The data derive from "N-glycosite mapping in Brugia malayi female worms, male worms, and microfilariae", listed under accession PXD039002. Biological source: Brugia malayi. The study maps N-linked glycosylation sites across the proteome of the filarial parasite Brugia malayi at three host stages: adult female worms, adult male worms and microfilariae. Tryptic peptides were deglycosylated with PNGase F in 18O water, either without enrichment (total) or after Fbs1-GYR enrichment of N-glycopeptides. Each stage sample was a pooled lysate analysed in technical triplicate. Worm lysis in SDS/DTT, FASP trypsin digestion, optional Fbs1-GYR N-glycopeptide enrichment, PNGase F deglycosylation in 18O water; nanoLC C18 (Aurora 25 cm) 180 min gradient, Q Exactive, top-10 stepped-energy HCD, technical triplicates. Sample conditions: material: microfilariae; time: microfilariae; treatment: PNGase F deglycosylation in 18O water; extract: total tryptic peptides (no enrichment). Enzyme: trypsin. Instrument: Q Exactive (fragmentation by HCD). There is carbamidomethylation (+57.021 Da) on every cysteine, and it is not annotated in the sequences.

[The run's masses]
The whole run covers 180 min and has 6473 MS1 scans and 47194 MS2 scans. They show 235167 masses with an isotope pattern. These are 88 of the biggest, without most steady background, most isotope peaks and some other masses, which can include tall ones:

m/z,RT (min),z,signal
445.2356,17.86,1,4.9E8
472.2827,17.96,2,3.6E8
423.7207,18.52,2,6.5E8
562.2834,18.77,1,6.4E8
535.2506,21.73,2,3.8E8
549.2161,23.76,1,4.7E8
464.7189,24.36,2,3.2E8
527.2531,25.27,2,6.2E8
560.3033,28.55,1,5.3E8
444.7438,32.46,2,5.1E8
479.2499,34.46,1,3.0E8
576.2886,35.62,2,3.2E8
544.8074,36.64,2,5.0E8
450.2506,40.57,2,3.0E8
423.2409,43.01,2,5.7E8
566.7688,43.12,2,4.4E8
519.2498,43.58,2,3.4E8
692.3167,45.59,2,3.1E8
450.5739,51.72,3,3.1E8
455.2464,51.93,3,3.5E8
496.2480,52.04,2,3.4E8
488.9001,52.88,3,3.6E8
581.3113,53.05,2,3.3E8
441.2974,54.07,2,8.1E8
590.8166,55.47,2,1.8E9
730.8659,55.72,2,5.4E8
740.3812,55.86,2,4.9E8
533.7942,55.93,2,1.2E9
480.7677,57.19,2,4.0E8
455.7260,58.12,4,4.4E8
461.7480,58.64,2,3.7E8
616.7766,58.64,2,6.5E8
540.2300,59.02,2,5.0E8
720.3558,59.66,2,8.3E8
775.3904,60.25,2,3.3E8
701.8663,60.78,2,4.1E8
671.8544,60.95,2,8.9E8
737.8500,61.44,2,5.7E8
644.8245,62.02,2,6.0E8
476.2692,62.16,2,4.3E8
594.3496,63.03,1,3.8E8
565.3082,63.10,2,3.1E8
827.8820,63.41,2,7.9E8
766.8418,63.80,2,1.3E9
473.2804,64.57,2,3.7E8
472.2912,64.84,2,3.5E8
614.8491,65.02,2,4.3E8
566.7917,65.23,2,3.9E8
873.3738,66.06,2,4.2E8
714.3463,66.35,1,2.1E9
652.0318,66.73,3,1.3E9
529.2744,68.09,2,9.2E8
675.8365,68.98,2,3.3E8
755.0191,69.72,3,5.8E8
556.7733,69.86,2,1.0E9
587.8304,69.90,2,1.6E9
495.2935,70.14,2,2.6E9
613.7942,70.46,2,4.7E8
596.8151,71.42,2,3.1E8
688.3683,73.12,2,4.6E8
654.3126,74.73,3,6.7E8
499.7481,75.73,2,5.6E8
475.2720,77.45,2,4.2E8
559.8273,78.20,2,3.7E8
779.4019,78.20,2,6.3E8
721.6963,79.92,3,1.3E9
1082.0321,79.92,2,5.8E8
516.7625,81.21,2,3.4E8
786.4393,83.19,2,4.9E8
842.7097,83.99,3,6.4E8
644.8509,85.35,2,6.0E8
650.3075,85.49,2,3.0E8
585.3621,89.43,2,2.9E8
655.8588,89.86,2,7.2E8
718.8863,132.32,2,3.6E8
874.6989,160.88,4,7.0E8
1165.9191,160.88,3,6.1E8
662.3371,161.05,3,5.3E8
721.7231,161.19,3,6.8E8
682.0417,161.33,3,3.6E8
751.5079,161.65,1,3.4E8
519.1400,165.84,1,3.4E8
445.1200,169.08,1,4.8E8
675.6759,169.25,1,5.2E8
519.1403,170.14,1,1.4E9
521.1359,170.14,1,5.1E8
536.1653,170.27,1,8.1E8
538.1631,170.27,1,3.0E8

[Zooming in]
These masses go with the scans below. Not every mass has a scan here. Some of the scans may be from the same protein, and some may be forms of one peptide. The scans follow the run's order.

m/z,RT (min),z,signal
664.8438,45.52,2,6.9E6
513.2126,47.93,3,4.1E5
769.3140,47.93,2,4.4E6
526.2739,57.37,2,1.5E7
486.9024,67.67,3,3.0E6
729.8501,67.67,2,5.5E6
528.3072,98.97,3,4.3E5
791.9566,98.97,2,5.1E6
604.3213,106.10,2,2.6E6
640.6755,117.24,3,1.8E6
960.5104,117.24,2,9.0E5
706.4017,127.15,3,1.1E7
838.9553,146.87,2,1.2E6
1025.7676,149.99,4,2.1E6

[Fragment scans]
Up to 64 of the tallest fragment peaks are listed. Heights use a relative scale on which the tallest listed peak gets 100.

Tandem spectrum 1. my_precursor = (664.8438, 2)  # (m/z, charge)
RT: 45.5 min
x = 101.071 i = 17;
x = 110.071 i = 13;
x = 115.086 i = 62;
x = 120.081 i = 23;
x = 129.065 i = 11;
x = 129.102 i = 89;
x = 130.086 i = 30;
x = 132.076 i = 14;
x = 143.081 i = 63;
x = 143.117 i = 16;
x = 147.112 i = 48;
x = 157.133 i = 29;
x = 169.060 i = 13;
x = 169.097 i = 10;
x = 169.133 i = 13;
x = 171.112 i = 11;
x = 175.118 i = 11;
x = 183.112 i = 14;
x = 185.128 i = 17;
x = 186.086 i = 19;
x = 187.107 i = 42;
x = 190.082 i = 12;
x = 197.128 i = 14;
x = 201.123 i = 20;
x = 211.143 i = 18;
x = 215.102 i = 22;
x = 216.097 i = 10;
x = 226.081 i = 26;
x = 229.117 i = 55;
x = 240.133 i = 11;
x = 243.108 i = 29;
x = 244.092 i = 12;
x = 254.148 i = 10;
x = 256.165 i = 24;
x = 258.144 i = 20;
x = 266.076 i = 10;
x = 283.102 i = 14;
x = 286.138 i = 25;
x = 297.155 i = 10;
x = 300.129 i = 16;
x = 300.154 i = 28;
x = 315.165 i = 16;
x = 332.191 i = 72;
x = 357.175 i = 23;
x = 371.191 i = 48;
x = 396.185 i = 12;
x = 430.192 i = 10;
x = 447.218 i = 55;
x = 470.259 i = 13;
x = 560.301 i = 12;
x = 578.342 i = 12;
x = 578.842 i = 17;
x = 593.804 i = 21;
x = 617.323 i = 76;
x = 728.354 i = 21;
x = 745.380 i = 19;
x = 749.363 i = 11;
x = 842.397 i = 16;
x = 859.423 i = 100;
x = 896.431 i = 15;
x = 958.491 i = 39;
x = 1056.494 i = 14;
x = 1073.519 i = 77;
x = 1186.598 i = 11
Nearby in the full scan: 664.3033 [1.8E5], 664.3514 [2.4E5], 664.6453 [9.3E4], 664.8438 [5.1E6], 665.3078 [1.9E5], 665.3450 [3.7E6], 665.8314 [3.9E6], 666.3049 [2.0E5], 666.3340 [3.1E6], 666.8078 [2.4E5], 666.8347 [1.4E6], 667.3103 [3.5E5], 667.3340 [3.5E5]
Assignment: AAIDVNQGIN(deam)GQK
Assignment confidence: very high
Source protein: Vacuolar proton pump subunit B (Bma-vha-12, A0A0K0IZ72)
Fragment matches: 147.11 y1; 332.19 y3; 447.22 y4; 560.30 y5; 617.32 y6; 745.38 y7; 859.42 y8; 958.49 y9; 1073.52 y10; 1186.60 y11; 593.80 y11(2+); 143.08 b2; 256.17 b3; 371.19 b4; 470.26 b5; 129.10 y1-H2O; 130.09 y1-NH3; 258.14 y2-NH3; 315.17 y3-NH3; 430.19 y4-NH3; 728.35 y7-NH3; 842.40 y8-NH3; 1056.49 y10-NH3; 115.09 a2; 143.12 internal-GI-CO; 157.13 internal-AI-CO; 171.11 internal-GI; 185.13 internal-AI; 186.09 internal-QG; 187.11 internal-DV-CO; 201.12 internal-ID-CO; 215.10 internal-DV; 229.12 internal-ID; 243.11 internal-NQ; 286.14 internal-GIN(deam); 300.13 internal-NQG; 300.15 internal-AID; 101.07 imm Q

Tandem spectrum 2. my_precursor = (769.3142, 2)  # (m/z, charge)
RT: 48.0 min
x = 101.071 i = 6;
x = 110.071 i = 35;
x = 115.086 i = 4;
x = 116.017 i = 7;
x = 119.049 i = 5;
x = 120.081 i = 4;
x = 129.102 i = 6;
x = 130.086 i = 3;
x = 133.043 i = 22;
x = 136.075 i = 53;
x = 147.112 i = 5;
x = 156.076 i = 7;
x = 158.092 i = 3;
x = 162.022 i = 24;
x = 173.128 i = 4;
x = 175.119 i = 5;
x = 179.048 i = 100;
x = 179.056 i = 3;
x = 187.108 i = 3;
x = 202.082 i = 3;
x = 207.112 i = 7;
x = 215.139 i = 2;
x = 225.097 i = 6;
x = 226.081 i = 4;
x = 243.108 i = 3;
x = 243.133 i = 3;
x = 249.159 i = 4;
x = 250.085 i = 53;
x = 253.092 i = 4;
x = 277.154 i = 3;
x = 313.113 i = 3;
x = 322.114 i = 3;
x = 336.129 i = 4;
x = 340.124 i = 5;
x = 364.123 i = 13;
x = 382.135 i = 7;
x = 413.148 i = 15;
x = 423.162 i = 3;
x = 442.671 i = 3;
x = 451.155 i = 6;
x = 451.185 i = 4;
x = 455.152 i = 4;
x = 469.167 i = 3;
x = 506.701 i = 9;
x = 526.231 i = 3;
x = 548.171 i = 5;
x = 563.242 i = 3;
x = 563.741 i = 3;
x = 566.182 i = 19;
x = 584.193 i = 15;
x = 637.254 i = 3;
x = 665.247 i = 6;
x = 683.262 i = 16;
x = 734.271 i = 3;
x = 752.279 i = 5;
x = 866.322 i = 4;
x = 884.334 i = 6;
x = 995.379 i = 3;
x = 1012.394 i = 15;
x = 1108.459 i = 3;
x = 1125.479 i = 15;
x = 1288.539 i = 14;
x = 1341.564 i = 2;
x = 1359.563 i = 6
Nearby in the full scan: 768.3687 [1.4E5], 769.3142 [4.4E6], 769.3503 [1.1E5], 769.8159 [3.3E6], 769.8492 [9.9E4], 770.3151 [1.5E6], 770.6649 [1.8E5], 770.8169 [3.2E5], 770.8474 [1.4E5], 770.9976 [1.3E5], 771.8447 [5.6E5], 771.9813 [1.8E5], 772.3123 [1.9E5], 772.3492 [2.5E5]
Assignment: EDHSDVSNQLYAC
Assignment confidence: very high
Source protein: Vacuolar proton pump subunit B (Bma-vha-12, A0A0K0IZ72)
Fragment matches: 179.05 y1; 250.09 y2; 413.15 y3; 526.23 y4; 382.14 b3; 469.17 b4; 584.19 b5; 683.26 b6; 884.33 b8; 442.67 b8(2+); 1012.39 b9; 506.70 b9(2+); 1125.48 b10; 563.24 b10(2+); 1288.54 b11; 364.12 b3-H2O; 451.16 b4-H2O; 566.18 b5-H2O; 665.25 b6-H2O; 752.28 b7-H2O; 866.32 b8-H2O; 1108.46 b10-NH3; 1341.56 b12-H2O; 187.11 internal-VS; 202.08 internal-SN; 225.10 internal-HS; 243.11 internal-NQ; 249.16 internal-LY-CO; 253.09 internal-DH; 277.15 internal-LY; 322.11 internal-DHS-H2O; 340.12 internal-DHS; 455.15 internal-DHSD; 101.07 imm Q; 110.07 imm H; 133.04 imm C(cam); 136.08 imm Y; 563.74 b10(2+) M+1

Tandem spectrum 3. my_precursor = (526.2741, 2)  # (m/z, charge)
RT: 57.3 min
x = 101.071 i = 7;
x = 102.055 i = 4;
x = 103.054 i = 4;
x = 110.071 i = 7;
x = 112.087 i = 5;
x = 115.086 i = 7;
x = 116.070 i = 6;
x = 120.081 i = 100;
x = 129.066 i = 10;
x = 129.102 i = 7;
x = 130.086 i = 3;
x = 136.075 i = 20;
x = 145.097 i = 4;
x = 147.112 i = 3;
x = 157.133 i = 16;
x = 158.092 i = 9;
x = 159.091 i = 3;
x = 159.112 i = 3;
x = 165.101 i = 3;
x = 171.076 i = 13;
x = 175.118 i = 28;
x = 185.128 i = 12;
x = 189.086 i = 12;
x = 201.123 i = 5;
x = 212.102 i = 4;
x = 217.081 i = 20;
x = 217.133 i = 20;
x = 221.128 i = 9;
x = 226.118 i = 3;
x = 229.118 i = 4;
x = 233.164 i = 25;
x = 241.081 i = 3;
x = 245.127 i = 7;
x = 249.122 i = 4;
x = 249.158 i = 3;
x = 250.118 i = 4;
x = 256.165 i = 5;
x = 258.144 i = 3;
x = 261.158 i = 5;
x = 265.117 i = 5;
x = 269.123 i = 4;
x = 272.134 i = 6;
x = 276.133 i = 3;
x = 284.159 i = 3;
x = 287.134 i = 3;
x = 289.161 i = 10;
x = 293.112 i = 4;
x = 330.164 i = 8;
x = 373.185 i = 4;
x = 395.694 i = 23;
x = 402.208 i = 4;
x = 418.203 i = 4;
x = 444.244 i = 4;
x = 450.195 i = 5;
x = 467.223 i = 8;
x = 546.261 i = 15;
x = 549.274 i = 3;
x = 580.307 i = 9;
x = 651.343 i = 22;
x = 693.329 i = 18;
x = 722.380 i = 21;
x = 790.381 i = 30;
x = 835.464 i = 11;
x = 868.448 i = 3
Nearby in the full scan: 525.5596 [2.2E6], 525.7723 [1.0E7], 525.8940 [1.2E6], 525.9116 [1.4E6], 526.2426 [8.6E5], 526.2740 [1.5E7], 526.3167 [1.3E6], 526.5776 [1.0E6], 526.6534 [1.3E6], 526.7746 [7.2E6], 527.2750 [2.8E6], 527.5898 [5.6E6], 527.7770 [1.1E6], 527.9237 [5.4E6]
Assignment: TDLAAIYER
Assignment confidence: very high
Source protein: Vacuolar proton pump subunit B (Bma-vha-12, A0A0K0IZ72)
Fragment matches: 175.12 y1; 467.22 y3; 580.31 y4; 651.34 y5; 722.38 y6; 835.46 y7; 217.08 b2; 330.16 b3; 158.09 y1-NH3; 287.13 y2-NH3; 450.20 y3-NH3; 189.09 a2; 256.17 internal-LAA; 102.06 imm E; 112.09 imm R-NH3; 136.08 imm Y

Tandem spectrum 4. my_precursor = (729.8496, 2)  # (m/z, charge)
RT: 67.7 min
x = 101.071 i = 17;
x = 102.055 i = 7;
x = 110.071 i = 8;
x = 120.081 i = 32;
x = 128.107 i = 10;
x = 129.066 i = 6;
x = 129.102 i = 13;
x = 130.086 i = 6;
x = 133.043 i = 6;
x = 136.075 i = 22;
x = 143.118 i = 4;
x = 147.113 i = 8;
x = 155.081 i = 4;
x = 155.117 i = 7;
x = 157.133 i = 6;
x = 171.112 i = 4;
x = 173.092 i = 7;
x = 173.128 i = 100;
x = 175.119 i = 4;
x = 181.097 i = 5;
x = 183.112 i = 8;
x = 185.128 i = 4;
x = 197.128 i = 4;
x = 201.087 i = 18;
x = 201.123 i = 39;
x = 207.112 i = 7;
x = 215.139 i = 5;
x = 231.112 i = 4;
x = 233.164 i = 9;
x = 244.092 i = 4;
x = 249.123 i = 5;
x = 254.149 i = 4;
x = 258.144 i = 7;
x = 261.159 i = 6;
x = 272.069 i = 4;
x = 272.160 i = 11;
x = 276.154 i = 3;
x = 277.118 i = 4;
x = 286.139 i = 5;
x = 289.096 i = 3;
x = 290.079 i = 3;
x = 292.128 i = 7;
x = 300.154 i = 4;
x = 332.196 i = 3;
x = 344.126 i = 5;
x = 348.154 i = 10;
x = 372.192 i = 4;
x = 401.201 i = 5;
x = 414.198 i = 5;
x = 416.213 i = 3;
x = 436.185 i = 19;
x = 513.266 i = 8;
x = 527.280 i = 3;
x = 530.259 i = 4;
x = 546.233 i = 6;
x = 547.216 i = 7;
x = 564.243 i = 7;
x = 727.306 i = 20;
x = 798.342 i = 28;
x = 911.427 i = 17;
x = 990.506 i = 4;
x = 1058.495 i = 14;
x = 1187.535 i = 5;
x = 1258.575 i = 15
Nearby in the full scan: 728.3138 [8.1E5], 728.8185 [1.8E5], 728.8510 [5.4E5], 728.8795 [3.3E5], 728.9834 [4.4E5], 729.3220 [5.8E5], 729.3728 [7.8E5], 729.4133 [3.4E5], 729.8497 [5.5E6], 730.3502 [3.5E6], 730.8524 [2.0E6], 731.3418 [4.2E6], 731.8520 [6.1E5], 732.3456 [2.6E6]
Assignment: TVAEFLAYQCEK
Assignment confidence: very high
Source protein: Vacuolar proton pump subunit B (Bma-vha-12, A0A0K0IZ72)
Fragment matches: 147.11 y1; 276.15 y2; 436.19 y3; 564.24 y4; 727.31 y5; 798.34 y6; 911.43 y7; 1058.50 y8; 1187.54 y9; 1258.58 y10; 201.12 b2; 272.16 b3; 401.20 b4; 129.10 y1-H2O; 130.09 y1-NH3; 258.14 y2-H2O; 546.23 y4-H2O; 547.22 y4-NH3; 183.11 b2-H2O; 254.15 b3-H2O; 530.26 b5-H2O; 173.13 a2; 143.12 internal-VA-CO; 157.13 internal-LA-CO; 171.11 internal-VA; 173.09 internal-AE-CO; 185.13 internal-LA; 201.09 internal-AE; 233.16 internal-FL-CO; 249.12 internal-EF-CO; 261.16 internal-FL; 272.07 internal-CE-H2O; 277.12 internal-EF; 289.10 internal-QC; 290.08 internal-CE; 292.13 internal-YQ; 300.15 internal-VAE; 332.20 internal-FLA; 348.15 internal-AEF; 101.07 imm Q; 102.06 imm E; 120.08 imm F; 133.04 imm C(cam); 136.08 imm Y

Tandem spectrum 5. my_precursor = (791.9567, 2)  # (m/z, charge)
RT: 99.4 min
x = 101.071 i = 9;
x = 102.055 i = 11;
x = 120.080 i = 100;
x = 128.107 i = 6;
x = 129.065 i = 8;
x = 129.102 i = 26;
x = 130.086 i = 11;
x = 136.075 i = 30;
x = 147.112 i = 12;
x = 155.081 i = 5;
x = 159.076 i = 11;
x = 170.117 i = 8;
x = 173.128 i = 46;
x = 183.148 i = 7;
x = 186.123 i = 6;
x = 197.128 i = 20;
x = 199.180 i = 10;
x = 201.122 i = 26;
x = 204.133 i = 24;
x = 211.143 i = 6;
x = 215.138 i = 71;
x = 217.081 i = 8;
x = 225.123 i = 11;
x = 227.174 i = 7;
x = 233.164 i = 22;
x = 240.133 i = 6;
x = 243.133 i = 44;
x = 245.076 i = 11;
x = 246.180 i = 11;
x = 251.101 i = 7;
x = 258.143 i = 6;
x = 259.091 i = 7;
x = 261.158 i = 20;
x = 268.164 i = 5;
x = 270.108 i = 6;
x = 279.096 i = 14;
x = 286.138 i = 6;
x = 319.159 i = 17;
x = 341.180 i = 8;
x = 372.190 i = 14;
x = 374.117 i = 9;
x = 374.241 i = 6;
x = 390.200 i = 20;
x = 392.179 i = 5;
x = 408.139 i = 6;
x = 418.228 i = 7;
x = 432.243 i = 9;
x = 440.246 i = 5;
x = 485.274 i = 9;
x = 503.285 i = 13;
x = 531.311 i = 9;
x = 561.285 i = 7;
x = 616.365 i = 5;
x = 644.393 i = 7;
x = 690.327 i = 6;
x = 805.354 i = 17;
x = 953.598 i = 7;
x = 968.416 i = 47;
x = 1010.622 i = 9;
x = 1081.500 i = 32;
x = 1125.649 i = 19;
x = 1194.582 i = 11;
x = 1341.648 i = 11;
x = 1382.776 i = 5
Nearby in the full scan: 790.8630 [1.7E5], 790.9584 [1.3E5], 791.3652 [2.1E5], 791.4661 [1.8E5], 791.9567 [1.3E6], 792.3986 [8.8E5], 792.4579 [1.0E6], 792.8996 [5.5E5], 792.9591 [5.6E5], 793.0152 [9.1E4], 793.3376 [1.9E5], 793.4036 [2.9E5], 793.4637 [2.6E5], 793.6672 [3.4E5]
Assignment: TVTGVN(deam)GPLVILGDVK
Assignment confidence: high
Source protein: Vacuolar proton pump subunit B (Bma-vha-12, A0A0K0IZ72)
Fragment matches: 147.11 y1; 246.18 y2; 418.23 y4; 531.31 y5; 644.39 y6; 953.60 y9; 1010.62 y10; 1125.65 y11; 1382.78 y14; 201.12 b2; 129.10 y1-H2O; 130.09 y1-NH3; 341.18 b4-H2O; 440.25 b5-H2O; 173.13 a2

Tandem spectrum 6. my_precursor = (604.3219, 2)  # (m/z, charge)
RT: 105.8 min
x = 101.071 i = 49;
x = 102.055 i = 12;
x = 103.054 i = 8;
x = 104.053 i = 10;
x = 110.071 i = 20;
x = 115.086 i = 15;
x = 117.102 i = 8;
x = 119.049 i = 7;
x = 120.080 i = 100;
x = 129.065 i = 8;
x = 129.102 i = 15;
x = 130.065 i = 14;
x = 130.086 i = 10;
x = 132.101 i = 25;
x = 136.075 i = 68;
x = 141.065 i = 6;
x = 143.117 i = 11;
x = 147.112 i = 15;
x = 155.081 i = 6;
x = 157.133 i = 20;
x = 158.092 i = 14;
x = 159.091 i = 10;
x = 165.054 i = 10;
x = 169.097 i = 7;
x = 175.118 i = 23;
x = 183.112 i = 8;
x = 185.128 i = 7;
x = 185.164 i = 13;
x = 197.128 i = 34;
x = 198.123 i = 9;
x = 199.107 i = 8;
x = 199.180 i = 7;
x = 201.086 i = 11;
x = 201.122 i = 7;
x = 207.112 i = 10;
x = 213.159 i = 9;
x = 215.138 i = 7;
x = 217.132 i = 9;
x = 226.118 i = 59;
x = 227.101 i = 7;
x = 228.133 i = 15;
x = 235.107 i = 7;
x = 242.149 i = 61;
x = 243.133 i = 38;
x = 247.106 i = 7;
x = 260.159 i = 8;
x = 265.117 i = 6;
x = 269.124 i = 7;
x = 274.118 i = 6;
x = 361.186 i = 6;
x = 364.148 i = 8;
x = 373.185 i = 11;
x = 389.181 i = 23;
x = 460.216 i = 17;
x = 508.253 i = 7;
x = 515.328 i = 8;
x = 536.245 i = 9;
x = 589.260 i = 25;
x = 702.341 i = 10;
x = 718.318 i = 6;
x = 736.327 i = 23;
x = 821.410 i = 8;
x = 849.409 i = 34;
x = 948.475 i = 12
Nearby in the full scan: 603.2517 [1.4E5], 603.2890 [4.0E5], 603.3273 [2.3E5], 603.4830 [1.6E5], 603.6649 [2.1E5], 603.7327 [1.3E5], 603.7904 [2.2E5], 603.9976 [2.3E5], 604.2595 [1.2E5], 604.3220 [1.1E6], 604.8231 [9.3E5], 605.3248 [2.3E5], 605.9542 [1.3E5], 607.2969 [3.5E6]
Assignment: FPQYAEIVQL
Assignment confidence: very high
Source protein: Vacuolar proton pump subunit B (Bma-vha-12, A0A0K0IZ72)
Fragment matches: 132.10 y1; 260.16 y2; 373.19 b3; 536.25 b4; 736.33 b6; 849.41 b7; 948.48 b8; 242.15 y2-H2O; 243.13 y2-NH3; 718.32 b6-H2O; 217.13 a2; 508.25 a4; 821.41 a7; 364.15 internal-YAE; 389.18 internal-PQY; 460.22 internal-PQYA; 589.26 internal-PQYAE; 702.34 internal-PQYAEI; 101.07 imm Q; 102.06 imm E; 120.08 imm F; 136.08 imm Y

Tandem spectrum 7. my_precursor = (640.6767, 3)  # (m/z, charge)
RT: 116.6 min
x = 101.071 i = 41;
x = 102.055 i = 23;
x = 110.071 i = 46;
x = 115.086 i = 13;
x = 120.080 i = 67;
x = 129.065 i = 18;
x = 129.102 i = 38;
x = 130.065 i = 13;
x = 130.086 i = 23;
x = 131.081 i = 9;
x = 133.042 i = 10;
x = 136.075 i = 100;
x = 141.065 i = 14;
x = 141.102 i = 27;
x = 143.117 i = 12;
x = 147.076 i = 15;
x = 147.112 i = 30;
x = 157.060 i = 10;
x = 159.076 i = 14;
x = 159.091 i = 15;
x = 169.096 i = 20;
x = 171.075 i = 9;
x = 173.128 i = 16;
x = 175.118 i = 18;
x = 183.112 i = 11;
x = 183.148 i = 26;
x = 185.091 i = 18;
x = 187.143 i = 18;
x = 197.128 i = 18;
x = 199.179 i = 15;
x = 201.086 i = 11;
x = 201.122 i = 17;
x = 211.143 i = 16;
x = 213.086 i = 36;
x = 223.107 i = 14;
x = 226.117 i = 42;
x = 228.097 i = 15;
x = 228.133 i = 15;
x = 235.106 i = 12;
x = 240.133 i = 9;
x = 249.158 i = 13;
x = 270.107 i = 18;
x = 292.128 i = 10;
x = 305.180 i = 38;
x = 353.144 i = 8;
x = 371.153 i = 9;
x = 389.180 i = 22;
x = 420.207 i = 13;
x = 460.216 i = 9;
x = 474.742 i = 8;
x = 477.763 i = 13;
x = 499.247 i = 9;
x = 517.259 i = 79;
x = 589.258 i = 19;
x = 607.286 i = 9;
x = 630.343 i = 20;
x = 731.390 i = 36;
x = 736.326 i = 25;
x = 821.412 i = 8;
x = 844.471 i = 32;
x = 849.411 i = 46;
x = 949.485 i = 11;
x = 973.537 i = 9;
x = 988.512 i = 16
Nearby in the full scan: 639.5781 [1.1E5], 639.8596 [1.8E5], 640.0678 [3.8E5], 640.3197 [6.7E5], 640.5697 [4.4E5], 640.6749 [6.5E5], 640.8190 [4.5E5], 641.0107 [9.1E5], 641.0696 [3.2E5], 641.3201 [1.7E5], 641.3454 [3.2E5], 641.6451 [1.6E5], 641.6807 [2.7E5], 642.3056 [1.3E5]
Compared with scan 6, the neutral mass is about 712.38 Da heavier. Shared peaks include scan 6's b6 and b7. Shifted by that mass: that scan's y1 to 844.47 (y8 here).
Assignment: FPQYAEIVQLTLPDGTK
Assignment confidence: very high
Source protein: Vacuolar proton pump subunit B (Bma-vha-12, A0A0K0IZ72)
Fragment matches: 147.11 y1; 305.18 y3; 420.21 y4; 517.26 y5; 630.34 y6; 731.39 y7; 844.47 y8; 607.29 b5; 736.33 b6; 849.41 b7; 129.10 y1-H2O; 130.09 y1-NH3; 499.25 y5-H2O; 477.76 y9-H2O(2+); 821.41 a7; 270.11 internal-PDG; 371.15 internal-PDGT; 389.18 internal-PQY; 460.22 internal-PQYA; 589.26 internal-PQYAE; 101.07 imm Q; 102.06 imm E; 120.08 imm F; 136.08 imm Y

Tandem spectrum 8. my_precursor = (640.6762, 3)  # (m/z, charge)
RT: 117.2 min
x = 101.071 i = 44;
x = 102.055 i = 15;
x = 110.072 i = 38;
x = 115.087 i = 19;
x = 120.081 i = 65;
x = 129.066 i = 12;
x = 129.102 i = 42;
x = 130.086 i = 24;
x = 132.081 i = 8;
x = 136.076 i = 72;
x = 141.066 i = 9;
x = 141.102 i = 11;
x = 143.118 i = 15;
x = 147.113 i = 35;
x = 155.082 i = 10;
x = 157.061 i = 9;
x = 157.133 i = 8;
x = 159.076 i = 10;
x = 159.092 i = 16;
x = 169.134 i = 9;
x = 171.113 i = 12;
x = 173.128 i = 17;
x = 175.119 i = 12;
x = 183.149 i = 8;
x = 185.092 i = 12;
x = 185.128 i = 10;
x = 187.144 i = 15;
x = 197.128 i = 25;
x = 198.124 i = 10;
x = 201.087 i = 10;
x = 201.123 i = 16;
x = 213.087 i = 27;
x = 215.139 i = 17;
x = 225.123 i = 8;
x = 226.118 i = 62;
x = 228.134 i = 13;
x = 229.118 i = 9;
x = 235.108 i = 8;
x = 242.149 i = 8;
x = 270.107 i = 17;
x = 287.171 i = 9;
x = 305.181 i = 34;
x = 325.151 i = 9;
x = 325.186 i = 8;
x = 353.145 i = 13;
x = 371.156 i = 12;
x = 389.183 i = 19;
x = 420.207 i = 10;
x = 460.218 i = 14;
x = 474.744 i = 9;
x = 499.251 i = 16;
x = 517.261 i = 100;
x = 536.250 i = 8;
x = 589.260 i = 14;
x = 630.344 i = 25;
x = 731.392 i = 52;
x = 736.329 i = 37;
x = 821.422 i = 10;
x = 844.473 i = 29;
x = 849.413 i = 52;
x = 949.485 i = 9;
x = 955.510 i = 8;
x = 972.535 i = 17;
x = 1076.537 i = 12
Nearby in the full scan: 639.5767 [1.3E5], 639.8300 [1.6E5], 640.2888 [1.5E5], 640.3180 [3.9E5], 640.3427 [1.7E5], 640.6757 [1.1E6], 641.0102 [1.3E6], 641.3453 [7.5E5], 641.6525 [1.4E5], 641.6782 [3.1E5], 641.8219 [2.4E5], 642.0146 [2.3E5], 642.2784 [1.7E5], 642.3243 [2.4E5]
Same precursor as scan 7. Recurring here: scan 7's b7, y1, y3, y4, y5, y6, y7 and y8.
Assignment: FPQYAEIVQLTLPDGTK
Assignment confidence: very high
Source protein: Vacuolar proton pump subunit B (Bma-vha-12, A0A0K0IZ72)
Fragment matches: 147.11 y1; 305.18 y3; 420.21 y4; 517.26 y5; 630.34 y6; 731.39 y7; 844.47 y8; 972.54 y9; 536.25 b4; 736.33 b6; 849.41 b7; 1076.54 b9; 129.10 y1-H2O; 130.09 y1-NH3; 287.17 y3-H2O; 499.25 y5-H2O; 955.51 y9-NH3; 821.42 a7; 141.07 internal-GT-H2O; 159.08 internal-GT; 185.09 internal-PD-CO; 187.14 internal-LT-CO; 197.13 internal-LT-H2O; 198.12 internal-PQ-CO; 201.09 internal-AE; 213.09 internal-PD; 215.14 internal-LT; 226.12 internal-PQ; 228.13 internal-VQ; 235.11 internal-YA; 242.15 internal-QL; 270.11 internal-PDG; 371.16 internal-PDGT; 389.18 internal-PQY; 460.22 internal-PQYA; 589.26 internal-PQYAE; 101.07 imm Q; 102.06 imm E; 120.08 imm F; 136.08 imm Y

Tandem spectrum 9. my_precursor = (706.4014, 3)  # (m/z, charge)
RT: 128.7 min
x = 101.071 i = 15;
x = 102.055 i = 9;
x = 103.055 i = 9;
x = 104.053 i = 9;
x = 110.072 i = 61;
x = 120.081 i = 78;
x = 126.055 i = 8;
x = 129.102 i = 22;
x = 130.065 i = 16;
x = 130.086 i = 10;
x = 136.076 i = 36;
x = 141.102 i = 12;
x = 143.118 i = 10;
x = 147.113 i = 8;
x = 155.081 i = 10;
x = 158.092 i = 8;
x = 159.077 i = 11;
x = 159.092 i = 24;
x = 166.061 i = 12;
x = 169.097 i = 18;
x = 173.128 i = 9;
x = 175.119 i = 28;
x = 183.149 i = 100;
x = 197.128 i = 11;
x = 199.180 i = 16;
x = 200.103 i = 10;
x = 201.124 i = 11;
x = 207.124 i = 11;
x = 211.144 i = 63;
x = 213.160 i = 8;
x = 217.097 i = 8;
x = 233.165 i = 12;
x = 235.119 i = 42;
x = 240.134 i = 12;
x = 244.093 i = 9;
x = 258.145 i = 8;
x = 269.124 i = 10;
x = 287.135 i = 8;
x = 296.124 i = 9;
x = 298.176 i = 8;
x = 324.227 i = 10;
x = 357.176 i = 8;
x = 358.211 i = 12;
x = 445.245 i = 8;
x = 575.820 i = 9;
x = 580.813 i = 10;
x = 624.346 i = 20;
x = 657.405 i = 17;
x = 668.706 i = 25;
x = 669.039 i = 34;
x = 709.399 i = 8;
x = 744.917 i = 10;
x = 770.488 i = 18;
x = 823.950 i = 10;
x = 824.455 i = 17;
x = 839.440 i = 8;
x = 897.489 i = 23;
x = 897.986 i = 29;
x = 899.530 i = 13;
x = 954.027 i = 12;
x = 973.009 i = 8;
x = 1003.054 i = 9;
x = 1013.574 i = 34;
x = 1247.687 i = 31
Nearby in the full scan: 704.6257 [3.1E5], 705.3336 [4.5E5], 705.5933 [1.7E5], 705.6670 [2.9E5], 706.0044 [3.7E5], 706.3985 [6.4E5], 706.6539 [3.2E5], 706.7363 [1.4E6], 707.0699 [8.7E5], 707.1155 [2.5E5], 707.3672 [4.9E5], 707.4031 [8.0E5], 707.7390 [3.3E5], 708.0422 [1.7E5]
Assignment: IPIFSAAGLPHNEIAAQIVR
Assignment confidence: very high
Source protein: Vacuolar proton pump subunit B (Bma-vha-12, A0A0K0IZ72)
Fragment matches: 175.12 y1; 657.41 y6; 770.49 y7; 899.53 y8; 1013.57 y9; 575.82 y10(2+); 1247.69 y11; 624.35 y11(2+); 709.40 y13(2+); 744.92 y14(2+); 823.95 y16(2+); 897.49 y17(2+); 954.03 y18(2+); 668.71 y19(3+); 211.14 b2; 324.23 b3; 158.09 y1-NH3; 183.15 a2; 159.08 internal-SA; 200.10 internal-AQ; 207.12 internal-PH-CO; 213.16 internal-IV; 235.12 internal-PH; 244.09 internal-NE; 287.14 internal-SAAG; 357.18 internal-NEI; 358.21 internal-PIF; 445.25 internal-PIFS; 101.07 imm Q; 102.06 imm E; 110.07 imm H; 120.08 imm F; 669.04 y19(3+) M+1; 824.46 y16(2+) M+1; 897.99 y17(2+) M+1

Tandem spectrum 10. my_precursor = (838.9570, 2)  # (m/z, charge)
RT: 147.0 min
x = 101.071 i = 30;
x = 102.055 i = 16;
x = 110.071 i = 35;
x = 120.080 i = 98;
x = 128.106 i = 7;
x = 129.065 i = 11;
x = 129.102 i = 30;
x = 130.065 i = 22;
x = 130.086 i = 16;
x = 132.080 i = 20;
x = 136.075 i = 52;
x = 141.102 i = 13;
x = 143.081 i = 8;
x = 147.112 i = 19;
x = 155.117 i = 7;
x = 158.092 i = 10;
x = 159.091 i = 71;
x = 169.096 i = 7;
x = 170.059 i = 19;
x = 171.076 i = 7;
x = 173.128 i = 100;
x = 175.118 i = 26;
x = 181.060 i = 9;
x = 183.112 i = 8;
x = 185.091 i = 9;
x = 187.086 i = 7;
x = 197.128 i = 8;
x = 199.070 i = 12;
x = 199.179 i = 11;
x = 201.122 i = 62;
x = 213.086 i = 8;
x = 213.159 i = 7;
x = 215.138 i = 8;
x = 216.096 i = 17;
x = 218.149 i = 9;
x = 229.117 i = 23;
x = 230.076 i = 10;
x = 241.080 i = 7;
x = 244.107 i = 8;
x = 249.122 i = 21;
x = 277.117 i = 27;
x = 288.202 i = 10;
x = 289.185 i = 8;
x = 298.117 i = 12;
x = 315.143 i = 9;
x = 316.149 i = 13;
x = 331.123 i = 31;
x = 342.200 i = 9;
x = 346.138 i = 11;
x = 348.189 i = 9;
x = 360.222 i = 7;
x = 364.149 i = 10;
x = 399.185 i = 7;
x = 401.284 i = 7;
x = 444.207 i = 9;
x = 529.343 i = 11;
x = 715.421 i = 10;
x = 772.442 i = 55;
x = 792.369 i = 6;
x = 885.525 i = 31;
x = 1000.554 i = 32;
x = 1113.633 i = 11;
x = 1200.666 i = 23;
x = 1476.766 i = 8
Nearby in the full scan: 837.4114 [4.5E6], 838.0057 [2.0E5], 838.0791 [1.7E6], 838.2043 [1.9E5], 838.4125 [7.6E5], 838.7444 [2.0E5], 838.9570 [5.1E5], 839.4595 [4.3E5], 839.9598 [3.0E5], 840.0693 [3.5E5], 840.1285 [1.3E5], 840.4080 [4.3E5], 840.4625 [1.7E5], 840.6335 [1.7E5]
Assignment: TVFESLDIGWQLLR
Assignment confidence: very high
Source protein: Vacuolar proton pump subunit B (Bma-vha-12, A0A0K0IZ72)
Fragment matches: 175.12 y1; 288.20 y2; 401.28 y3; 529.34 y4; 715.42 y5; 772.44 y6; 885.53 y7; 1000.55 y8; 1113.63 y9; 1200.67 y10; 1476.77 y12; 201.12 b2; 348.19 b3; 792.37 b7; 158.09 y1-NH3; 183.11 b2-H2O; 173.13 a2; 229.12 internal-LD; 244.11 internal-GW; 249.12 internal-FE-CO; 277.12 internal-FE; 315.14 internal-WQ; 316.15 internal-SLD; 342.20 internal-LDI; 346.14 internal-FES-H2O; 364.15 internal-FES; 101.07 imm Q; 102.06 imm E; 120.08 imm F; 159.09 imm W

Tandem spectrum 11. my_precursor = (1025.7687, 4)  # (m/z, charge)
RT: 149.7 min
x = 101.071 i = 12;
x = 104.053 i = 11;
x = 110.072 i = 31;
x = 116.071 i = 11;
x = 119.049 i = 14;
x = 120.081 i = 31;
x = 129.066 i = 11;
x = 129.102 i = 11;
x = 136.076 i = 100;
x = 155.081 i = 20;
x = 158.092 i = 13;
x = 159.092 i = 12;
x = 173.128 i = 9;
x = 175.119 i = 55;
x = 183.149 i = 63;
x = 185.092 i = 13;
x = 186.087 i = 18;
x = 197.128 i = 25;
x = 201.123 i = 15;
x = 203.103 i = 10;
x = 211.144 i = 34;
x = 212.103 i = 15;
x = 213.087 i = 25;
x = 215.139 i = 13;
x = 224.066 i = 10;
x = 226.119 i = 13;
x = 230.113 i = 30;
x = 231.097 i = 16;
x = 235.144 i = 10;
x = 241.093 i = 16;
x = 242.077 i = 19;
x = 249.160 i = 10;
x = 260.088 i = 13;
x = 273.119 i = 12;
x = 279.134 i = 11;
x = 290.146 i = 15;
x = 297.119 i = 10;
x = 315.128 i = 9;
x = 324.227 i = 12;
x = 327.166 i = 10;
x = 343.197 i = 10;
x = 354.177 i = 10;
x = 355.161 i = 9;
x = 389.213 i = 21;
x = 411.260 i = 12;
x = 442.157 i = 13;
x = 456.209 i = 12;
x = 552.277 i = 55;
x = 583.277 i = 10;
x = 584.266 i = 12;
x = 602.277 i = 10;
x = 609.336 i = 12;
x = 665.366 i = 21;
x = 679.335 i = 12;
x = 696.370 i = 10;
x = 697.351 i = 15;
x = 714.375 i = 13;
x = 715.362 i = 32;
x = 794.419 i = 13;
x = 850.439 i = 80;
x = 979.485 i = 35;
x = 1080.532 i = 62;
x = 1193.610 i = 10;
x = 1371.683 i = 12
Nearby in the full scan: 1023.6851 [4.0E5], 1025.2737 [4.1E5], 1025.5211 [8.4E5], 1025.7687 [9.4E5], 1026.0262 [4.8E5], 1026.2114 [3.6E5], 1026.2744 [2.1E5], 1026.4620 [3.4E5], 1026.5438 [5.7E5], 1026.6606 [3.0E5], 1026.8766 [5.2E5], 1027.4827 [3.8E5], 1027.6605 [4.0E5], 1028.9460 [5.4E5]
Assignment: N(deam)GSITQIPILSMPNDDITHPIPDLTGYITEGQIYVDR with an M+2 precursor
Assignment confidence: high
Source protein: Vacuolar proton pump subunit B (Bma-vha-12, A0A0K0IZ72)
Fragment matches: 175.12 y1; 290.15 y2; 389.21 y3; 552.28 y4; 665.37 y5; 850.44 y7; 979.49 y8; 1080.53 y9; 1193.61 y10; 260.09 b3; 602.28 b6; 715.36 b7; 1371.68 b26(2+); 158.09 y1-NH3; 273.12 y2-NH3; 242.08 b3-H2O; 355.16 b4-H2O; 456.21 b5-H2O; 584.27 b6-H2O; 697.35 b7-H2O; 173.13 internal-SI-CO; 183.15 internal-IP-CO; 185.09 internal-PD-CO; 186.09 internal-GQ; 197.13 internal-IT-H2O; 201.12 internal-SI; 203.10 internal-TE-CO; 211.14 internal-IP; 212.10 internal-PN; 213.09 internal-PD; 215.14 internal-IT; 230.11 internal-TQ; 231.10 internal-TE; 297.12 internal-EGQ-H2O; 315.13 internal-EGQ; 324.23 internal-IPI; 343.20 internal-ITQ; 411.26 internal-PILS; 442.16 internal-PNDD; 101.07 imm Q; 104.05 imm M; 110.07 imm H; 136.08 imm Y

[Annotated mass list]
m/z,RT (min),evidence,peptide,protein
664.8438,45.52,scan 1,AAIDVNQGIN(deam)GQK,Bma-vha-12
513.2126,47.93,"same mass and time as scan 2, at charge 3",EDHSDVSNQLYAC,Bma-vha-12
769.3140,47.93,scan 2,EDHSDVSNQLYAC,Bma-vha-12
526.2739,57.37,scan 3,TDLAAIYER,Bma-vha-12
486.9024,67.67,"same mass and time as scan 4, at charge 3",TVAEFLAYQCEK,Bma-vha-12
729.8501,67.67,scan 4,TVAEFLAYQCEK,Bma-vha-12
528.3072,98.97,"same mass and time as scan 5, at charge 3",TVTGVN(deam)GPLVILGDVK,Bma-vha-12
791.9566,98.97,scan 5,TVTGVN(deam)GPLVILGDVK,Bma-vha-12
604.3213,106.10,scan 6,FPQYAEIVQL,Bma-vha-12
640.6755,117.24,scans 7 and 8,FPQYAEIVQLTLPDGTK,Bma-vha-12
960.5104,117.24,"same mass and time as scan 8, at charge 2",FPQYAEIVQLTLPDGTK,Bma-vha-12
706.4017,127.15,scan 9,IPIFSAAGLPHNEIAAQIVR,Bma-vha-12
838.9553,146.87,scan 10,TVFESLDIGWQLLR,Bma-vha-12
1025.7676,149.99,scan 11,N(deam)GSITQIPILSMPNDDITHPIPDLTGYITEGQIYVDR with an M+2 precursor,Bma-vha-12

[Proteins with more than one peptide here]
- Scans 1, 2, 3, 4, 5, 6, 7, 8, 9, 10 and 11: 10 peptides of Vacuolar proton pump subunit B (Bma-vha-12, A0A0K0IZ72). These scans cover residues 3-15, 32-64, 172-191, 263-274, 312-320, 328-364, 396-408 and 455-468 of its 505 residues.